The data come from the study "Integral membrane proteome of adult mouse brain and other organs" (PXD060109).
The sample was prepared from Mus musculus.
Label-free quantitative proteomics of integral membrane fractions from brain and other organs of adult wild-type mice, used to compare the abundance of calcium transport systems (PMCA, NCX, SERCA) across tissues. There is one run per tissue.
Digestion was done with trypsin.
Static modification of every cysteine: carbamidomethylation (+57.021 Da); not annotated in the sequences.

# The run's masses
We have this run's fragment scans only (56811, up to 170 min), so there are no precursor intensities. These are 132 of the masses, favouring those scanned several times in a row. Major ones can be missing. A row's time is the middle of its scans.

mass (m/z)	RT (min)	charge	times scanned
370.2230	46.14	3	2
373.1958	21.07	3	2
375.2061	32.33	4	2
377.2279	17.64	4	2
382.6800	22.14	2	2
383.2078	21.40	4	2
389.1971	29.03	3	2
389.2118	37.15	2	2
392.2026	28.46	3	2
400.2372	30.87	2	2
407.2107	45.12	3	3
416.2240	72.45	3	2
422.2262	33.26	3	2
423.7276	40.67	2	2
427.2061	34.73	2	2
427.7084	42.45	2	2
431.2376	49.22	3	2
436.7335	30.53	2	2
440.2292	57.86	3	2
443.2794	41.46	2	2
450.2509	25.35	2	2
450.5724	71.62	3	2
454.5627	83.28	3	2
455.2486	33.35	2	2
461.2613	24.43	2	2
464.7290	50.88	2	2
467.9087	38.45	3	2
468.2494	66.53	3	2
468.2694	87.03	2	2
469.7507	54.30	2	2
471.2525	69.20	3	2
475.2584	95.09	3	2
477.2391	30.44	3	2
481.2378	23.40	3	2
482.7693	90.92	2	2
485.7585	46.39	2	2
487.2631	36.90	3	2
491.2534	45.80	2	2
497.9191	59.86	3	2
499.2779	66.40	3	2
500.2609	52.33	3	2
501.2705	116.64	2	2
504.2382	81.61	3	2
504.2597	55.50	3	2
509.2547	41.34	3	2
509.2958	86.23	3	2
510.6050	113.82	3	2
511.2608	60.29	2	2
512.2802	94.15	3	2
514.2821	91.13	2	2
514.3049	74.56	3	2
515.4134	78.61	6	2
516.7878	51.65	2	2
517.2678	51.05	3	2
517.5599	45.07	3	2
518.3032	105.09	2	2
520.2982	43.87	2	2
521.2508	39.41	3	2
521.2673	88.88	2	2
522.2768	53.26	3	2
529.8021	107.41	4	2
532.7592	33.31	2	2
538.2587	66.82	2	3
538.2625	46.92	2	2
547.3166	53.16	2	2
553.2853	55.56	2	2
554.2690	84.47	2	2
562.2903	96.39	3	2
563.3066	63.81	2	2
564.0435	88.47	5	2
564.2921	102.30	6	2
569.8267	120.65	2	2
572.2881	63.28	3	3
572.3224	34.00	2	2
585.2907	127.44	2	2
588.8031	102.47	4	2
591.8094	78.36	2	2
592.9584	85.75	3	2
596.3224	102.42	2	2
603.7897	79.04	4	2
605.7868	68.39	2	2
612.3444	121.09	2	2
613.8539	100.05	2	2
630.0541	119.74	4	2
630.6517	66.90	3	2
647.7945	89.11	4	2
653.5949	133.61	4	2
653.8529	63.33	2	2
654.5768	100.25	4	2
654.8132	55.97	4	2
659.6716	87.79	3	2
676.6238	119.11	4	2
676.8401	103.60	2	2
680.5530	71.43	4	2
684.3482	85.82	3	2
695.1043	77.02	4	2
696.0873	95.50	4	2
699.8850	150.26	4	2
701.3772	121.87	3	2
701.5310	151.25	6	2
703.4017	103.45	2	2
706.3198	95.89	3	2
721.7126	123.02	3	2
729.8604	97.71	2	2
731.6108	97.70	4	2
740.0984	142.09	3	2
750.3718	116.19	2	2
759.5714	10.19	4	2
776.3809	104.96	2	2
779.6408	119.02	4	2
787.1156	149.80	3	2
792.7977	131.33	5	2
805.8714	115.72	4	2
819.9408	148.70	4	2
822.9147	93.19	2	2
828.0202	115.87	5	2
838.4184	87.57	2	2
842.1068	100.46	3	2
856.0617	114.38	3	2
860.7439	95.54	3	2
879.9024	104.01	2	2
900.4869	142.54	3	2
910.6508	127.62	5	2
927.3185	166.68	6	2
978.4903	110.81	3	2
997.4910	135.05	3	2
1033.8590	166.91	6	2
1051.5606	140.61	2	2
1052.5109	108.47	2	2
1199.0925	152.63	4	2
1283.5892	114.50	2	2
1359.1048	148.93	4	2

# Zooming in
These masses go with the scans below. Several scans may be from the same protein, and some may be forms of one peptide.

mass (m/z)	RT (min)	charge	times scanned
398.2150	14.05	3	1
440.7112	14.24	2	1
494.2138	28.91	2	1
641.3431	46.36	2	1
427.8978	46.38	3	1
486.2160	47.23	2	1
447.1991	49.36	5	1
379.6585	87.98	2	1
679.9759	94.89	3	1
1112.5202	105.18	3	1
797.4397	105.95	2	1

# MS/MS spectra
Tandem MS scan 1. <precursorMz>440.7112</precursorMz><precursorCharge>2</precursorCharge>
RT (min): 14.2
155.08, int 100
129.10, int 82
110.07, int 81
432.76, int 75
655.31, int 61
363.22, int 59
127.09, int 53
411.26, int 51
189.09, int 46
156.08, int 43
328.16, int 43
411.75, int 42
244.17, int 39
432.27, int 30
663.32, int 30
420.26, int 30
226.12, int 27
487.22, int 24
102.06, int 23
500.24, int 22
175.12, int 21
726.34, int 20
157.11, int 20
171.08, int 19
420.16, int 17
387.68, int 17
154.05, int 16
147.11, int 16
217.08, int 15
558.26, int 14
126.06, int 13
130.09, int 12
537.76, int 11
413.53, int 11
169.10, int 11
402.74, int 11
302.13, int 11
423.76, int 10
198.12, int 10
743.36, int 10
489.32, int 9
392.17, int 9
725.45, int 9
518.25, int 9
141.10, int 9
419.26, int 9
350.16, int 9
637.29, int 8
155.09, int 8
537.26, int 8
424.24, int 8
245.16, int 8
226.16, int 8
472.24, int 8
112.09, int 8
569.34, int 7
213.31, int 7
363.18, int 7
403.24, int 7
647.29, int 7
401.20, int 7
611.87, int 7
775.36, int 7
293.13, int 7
Assignment: GPAPAHGHH
ID confidence: 99%
From: ATP synthase F(0) complex subunit j, mitochondrial (Atp5mj, P56379)
Peak labels: 110.07: imm H, 127.09: a2+, 155.08: b2+, 156.08: y1+, 198.12: a3+, 226.12: b3+, 293.13: y2+, 328.16: y6++, 350.16: y3+, 363.18: b8++, 487.22: y4+, 500.24: int. PAHGH, 558.26: y5+, 655.31: y6+, 726.34: y7+

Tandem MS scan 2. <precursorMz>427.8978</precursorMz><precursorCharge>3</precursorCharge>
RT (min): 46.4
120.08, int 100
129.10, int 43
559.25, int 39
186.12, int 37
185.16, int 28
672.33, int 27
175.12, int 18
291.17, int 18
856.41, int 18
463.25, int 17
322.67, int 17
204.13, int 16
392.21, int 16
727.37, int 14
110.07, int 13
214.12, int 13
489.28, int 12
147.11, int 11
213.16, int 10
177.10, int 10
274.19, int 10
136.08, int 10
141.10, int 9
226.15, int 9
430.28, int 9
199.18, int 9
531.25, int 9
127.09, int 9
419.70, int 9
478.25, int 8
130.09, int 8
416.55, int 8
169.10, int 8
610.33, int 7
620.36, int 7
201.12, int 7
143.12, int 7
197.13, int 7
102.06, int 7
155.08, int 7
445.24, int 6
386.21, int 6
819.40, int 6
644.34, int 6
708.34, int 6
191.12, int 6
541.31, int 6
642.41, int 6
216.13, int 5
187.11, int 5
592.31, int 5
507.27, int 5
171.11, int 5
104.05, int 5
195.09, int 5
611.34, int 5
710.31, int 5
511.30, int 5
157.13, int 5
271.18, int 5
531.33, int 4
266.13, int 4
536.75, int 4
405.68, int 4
Assignment: NVLVESEHQVK
ID confidence: 99%
From: Tyrosine-protein kinase JAK1 (Jak1, P52332)
Peak labels: 102.06: imm E, 110.07: imm H, 129.10: y1-H2O+, 130.09: y1-NH3+, 147.11: y1+, 186.12: a2+, 214.12: b2+, 419.70: y7-H2O++, 478.25: y8++, 511.30: y4+, 727.37: y6+, 856.41: y7+

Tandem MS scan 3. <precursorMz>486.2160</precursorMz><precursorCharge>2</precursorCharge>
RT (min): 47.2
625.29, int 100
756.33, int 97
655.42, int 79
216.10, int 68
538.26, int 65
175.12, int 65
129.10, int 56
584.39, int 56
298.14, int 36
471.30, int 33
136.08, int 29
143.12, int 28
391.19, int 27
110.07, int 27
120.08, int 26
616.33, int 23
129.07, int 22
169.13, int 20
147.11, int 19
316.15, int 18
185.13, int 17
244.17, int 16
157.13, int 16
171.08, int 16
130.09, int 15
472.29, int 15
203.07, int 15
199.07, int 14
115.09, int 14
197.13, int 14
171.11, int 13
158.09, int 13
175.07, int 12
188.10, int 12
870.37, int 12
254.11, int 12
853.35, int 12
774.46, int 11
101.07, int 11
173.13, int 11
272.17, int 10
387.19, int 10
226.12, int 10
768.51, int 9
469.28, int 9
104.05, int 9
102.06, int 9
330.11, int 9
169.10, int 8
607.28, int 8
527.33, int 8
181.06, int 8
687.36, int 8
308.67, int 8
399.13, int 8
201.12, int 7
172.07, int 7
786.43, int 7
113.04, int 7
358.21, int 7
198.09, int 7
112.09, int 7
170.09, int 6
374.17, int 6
Assignment: TNMSFSER
ID confidence: 99%
From: Synaptopodin-2 (Synpo2, E9Q1U2)
Peak labels: 102.06: imm E, 104.05: imm M, 112.09: imm R-NH3, 120.08: imm F, 158.09: y1-NH3+, 175.12: y1+, 188.10: a2+, 198.09: b2-H2O+, 199.07: b2-NH3+, 216.10: b2+, 330.11: b3-NH3+, 374.17: y3-NH3+, 391.19: y3+, 538.26: y4+, 607.28: y5-H2O+, 625.29: y5+, 756.33: y6+, 853.35: y7-NH3+, 870.37: y7+
Another precursor seems to contribute: DSLALARPK, charge 2, m/z 485.79; its peaks: 147.11: y1+, 203.07: b2+, 244.17: y2+, 316.15: b3+, 387.19: b4+, 471.30: y4+, 584.39: y5+, 655.42: y6+, 768.51: y7+

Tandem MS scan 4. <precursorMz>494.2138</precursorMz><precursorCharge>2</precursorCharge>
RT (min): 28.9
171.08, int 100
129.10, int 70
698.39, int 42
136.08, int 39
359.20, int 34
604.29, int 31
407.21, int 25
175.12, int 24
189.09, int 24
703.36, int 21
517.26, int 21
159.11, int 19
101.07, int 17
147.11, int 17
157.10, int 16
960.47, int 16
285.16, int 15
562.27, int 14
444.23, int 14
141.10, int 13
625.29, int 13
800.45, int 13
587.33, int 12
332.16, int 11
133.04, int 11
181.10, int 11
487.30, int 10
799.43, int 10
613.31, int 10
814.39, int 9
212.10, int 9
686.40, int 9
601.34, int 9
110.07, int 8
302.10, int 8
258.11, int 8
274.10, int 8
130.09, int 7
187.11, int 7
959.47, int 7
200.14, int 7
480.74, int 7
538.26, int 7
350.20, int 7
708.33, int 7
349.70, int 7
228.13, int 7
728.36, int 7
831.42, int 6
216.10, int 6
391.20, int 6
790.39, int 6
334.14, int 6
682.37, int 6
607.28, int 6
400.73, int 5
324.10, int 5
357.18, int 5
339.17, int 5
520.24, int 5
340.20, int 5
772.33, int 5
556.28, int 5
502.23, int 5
Relative to scan 3, this peptide measures about 16.00 Da heavier. The peaks in common include that scan's b2+, y1+, y3+, y4+ and y5+. Moved by the same mass: that scan's y6+ to 772.33.
Assignment: TNM(+15.99)SFSER
ID confidence: 90%
From: Synaptopodin-2 (Synpo2, E9Q1U2)
Peak labels: 175.12: y1+, 216.10: b2+, 391.20: y3+, 538.26: y4+, 607.28: y5-H2O+, 625.29: y5+, 708.33: y6-CH4SO+, 772.33: y6+

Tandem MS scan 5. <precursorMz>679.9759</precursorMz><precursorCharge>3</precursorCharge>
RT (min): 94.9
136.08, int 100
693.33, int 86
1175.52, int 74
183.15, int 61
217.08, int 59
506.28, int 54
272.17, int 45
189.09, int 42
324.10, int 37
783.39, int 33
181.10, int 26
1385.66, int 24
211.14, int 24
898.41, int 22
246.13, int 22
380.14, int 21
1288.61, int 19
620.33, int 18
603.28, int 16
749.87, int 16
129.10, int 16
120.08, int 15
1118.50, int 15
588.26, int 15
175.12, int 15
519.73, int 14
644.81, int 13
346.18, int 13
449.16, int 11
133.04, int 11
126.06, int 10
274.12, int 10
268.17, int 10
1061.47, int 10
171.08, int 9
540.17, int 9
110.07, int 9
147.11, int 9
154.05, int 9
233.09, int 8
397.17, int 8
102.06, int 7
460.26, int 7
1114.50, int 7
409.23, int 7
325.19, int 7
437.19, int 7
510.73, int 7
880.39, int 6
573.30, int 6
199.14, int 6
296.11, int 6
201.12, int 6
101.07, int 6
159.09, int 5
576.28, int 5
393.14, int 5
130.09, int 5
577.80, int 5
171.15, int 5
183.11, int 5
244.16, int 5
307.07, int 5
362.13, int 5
Assignment: SEYCLPLGGYDYNPHPR
ID confidence: 99%
From: Synaptopodin-2 (Synpo2, E9Q1U2)
Peak labels: 102.06: imm E, 110.07: imm H, 133.04: imm C(cam), 136.08: imm Y, 175.12: y1+, 183.15: int. LP-CO, 189.09: a2+, 211.14: int. LP, 217.08: b2+, 246.13: int. CL-CO, 268.17: int. PLG, 272.17: y2+, 274.12: int. CL, 296.11: int. YC-CO, 324.10: int. YC, 325.19: int. PLGG, 362.13: b3-H2O+, 380.14: b3+, 393.14: int. DYN, 409.23: y3+, 506.28: y4+, 540.17: b4+, 588.26: y10++, 603.28: int. PLGGYD, 620.33: y5+, 644.81: y11++, 693.33: y12++, 749.87: y13++, 783.39: y6+, 898.41: y7+, 1061.47: y8+, 1118.50: y9+, 1175.52: y10+, 1288.61: y11+, 1385.66: y12+

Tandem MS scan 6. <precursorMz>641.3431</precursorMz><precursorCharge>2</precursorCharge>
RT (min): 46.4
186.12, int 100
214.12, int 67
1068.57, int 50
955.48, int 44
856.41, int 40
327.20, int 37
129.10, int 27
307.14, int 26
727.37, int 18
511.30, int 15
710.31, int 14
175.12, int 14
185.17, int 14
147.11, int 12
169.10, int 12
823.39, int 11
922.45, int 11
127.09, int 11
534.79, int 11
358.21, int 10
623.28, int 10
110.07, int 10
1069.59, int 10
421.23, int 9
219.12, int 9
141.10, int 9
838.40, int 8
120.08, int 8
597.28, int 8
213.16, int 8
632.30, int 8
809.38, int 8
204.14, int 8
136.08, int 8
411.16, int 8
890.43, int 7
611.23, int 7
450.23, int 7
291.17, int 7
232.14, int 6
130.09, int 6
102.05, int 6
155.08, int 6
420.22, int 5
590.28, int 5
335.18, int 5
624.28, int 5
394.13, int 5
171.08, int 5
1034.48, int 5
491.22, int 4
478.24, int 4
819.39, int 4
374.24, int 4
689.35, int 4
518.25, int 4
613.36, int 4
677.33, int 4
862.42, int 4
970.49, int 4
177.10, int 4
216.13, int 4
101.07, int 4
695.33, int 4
The same neutral mass as scan 2, in a different charge state and at about the same time. Shared peaks include scan 2's b2+, y1+, y4+, y6+ and y7+.
Assignment: NVLVESEHQVK
ID confidence: 99%
From: Tyrosine-protein kinase JAK1 (Jak1, P52332)
Peak labels: 101.07: imm Q, 102.05: imm E, 110.07: imm H, 129.10: y1-H2O+, 130.09: y1-NH3+, 147.11: y1+, 185.17: int. VL-CO, 186.12: a2+, 213.16: int. VL, 214.12: b2+, 327.20: b3+, 374.24: y3+, 511.30: y4+, 534.79: y9++, 727.37: y6+, 838.40: y7-H2O+, 856.41: y7+, 890.43: b8-H2O+, 955.48: y8+, 1068.57: y9+

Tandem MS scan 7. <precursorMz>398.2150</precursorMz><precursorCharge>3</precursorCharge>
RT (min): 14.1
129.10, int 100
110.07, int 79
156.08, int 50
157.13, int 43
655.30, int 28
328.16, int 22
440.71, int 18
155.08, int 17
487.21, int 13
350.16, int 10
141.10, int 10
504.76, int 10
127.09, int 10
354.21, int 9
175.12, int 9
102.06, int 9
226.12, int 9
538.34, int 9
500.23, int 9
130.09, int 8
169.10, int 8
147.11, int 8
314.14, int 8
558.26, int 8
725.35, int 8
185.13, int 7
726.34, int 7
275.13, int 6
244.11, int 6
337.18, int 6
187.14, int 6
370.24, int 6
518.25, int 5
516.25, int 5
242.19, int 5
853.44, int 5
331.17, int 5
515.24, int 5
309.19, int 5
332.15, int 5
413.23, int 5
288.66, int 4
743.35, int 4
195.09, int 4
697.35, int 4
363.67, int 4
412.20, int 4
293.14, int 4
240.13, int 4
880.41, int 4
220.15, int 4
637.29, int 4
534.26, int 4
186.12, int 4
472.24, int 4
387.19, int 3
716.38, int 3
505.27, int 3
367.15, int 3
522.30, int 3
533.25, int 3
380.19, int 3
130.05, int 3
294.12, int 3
Relative to scan 1, this peptide measures about 312.22 Da heavier. Shared peaks include scan 1's y1+, y2+, y3+, y4+, y5+, y6+, y6++ and y7+. Moved by the same mass: scan 1's b3+ to 538.34 (b6+ here).
Assignment: ALKGPAPAHGHH
ID confidence: 99%
From: ATP synthase F(0) complex subunit j, mitochondrial (Atp5mj, P56379)
Peak labels: 110.07: imm H, 127.09: int. GP-CO, 141.10: int. PA-CO, 155.08: int. GP, 156.08: y1+, 157.13: a2+, 169.10: int. PA, 185.13: b2+, 186.12: int. KG, 195.09: int. HG, 226.12: int. GPA, 240.13: int. APA, 242.19: int. LK, 244.11: y4++, 275.13: y2-H2O+, 293.14: y2+, 309.19: b7-H2O++, 328.16: y6++, 332.15: y3-H2O+, 350.16: y3+, 354.21: int. KGPA, 363.67: y7++, 370.24: b4+, 412.20: y8++, 440.71: y9++, 487.21: y4+, 500.23: int. PAHGH, 504.76: y10++, 538.34: b6+, 558.26: y5+, 655.30: y6+, 726.34: y7+, 880.41: y9+

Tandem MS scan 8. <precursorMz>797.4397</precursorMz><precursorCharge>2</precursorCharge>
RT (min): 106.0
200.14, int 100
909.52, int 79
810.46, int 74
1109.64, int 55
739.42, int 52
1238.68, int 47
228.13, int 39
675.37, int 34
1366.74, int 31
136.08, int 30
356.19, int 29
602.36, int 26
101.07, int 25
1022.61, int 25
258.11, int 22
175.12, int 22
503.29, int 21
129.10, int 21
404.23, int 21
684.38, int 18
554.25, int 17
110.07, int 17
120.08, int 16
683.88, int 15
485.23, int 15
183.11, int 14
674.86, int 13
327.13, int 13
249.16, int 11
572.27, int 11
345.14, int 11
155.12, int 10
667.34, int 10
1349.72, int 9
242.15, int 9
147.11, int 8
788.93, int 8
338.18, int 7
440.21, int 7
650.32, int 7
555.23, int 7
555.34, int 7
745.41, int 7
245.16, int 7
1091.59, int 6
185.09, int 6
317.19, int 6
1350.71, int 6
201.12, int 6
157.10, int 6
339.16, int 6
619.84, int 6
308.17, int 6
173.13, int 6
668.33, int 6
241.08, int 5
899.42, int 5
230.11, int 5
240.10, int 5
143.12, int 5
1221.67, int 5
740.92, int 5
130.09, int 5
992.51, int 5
Assignment: NIQESIVAHVVSAAR
ID confidence: 99%
From: Synaptopodin-2 (Synpo2, E9Q1U2)
Peak labels: 101.07: imm Q, 110.07: imm H, 173.13: int. SI-CO, 175.12: y1+, 183.11: int. SI-H2O, 200.14: a2+, 201.12: int. SI, 228.13: b2+, 230.11: int. SAA, 240.10: int. QE-H2O, 242.15: int. IQ, 258.11: int. QE, 308.17: int. VAH, 317.19: y3+, 327.13: int. QES-H2O, 338.18: b3-H2O+, 339.16: b3-NH3+, 345.14: int. QES, 356.19: b3+, 404.23: y4+, 485.23: b4+, 503.29: y5+, 554.25: b5-H2O+, 555.23: b5-NH3+, 572.27: b5+, 602.36: y6+, 619.84: y12++, 667.34: b6-H2O+, 674.86: b13++, 675.37: y13-NH3++, 683.88: y13++, 684.38: y13++ 13C, 739.42: y7+, 788.93: precursor-NH3++, 810.46: y8+, 909.52: y9+, 992.51: b9+, 1022.61: y10+, 1091.59: b10+, 1109.64: y11+, 1238.68: y12+, 1349.72: y13-NH3+, 1366.74: y13+

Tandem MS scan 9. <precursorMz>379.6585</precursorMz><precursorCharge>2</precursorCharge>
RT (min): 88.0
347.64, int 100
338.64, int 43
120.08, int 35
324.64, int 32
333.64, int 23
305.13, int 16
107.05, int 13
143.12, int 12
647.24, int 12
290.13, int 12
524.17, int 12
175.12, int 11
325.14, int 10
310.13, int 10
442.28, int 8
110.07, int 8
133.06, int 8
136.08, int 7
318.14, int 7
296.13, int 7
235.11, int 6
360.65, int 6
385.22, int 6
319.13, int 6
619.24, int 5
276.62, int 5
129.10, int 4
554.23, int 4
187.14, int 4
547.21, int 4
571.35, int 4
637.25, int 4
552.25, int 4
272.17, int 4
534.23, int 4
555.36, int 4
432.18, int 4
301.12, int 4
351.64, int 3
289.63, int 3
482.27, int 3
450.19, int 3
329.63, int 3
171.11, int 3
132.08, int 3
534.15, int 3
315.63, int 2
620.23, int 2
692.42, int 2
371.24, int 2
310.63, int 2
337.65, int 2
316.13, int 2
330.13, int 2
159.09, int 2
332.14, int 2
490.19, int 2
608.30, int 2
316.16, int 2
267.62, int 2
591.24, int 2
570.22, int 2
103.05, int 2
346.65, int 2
Assignment: unidentified

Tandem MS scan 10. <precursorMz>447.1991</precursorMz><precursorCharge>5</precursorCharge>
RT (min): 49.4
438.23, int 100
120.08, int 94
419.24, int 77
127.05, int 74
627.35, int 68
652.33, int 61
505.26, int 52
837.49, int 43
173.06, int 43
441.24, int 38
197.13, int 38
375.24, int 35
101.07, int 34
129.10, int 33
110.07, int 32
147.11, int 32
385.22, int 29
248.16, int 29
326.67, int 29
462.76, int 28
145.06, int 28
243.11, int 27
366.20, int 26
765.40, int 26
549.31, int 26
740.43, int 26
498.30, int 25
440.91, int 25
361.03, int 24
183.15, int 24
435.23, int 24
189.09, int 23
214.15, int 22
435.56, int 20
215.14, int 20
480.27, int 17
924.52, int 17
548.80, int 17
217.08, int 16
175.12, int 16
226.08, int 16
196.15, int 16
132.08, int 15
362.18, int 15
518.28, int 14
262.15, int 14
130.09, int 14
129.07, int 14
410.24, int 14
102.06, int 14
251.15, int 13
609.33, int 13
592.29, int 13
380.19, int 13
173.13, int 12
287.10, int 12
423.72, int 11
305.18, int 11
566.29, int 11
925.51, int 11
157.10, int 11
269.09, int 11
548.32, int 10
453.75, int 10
Assignment: unidentified
Seems to contain ions of: GDNQSPIELHTK, charge 3, m/z 446.89; its peaks: 147.11: y1+, 173.06: b2+, 248.16: y2+, 287.10: b3+, 385.22: y3+, 498.30: y4+, 627.35: y5+, 740.43: y6+, 837.49: y7+

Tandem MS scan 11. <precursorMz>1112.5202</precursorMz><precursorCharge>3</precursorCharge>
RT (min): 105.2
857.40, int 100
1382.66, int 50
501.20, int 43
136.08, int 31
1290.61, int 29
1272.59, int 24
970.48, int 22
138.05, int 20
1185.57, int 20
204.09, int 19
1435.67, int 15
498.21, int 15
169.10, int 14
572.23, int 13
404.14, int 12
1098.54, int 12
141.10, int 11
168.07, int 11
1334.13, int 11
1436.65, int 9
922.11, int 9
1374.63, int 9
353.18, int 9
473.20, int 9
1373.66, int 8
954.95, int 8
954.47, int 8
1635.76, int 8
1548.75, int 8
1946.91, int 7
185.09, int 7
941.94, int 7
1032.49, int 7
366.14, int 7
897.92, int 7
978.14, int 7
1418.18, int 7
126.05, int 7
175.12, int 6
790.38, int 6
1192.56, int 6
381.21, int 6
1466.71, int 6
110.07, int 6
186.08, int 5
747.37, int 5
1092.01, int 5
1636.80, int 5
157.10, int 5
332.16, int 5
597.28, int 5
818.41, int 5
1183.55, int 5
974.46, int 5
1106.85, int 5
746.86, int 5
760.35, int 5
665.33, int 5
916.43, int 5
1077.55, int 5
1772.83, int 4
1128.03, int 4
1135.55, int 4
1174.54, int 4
Assignment: (-17.03)-QEYPAPSPVNSHVSSHSLYSSQLPYVCYR
ID confidence: 99%
From: Synaptopodin-2 (Synpo2, E9Q1U2)
Peak labels: 110.07: imm H, 136.08: imm Y, 141.10: int. PA-CO, 157.10: int. PS-CO, 169.10: int. PA, 175.12: y1+, 185.09: int. PS, 332.16: int. YPA, 353.18: int. PAPS, 381.21: int. PSPV, 404.14: b3+, 473.20: a4+, 498.21: y3+, 501.20: b4+, 572.23: b5+, 597.28: y4+, 760.35: y5+, 818.41: y13++, 857.40: y6+, 941.94: b18-H2O++, 970.48: y7+, 978.14: y26+++, 1032.49: b19++, 1092.01: y18++, 1098.54: y8+, 1106.85: precursor-NH3+++, 1135.55: y19++, 1174.54: b22-H2O++, 1183.55: b22++, 1185.57: y9+, 1192.56: y20++, 1272.59: y10+, 1290.61: y22++, 1334.13: y23++, 1373.66: y24-H2O++, 1382.66: y24++, 1418.18: y25++, 1435.67: y11+, 1466.71: y26++, 1548.75: y12+, 1635.76: y13+, 1772.83: y14+, 1946.91: y16+

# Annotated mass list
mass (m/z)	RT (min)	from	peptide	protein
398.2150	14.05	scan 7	ALKGPAPAHGHH	Atp5mj
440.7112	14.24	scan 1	GPAPAHGHH	Atp5mj
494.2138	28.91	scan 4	TNM(+15.99)SFSER	Synpo2
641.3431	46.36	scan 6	NVLVESEHQVK	Jak1
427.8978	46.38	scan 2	NVLVESEHQVK	Jak1
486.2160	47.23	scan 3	TNMSFSER	Synpo2
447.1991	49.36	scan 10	unknown	-
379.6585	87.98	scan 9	unknown	-
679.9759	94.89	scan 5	SEYCLPLGGYDYNPHPR	Synpo2
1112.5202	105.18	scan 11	(-17.03)-QEYPAPSPVNSHVSSHSLYSSQLPYVCYR	Synpo2
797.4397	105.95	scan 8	NIQESIVAHVVSAAR	Synpo2

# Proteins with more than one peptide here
- Scans 1 and 7: 2 peptides of ATP synthase F(0) complex subunit j, mitochondrial (Atp5mj, P56379). These scans cover residues 47-58 of its 58 residues.
- Scans 3, 4, 5, 8 and 11: 4 peptides of Synaptopodin-2 (Synpo2, E9Q1U2). These scans cover residues 1145-1159, 1183-1219 and 1235-1251 of its 1257 residues.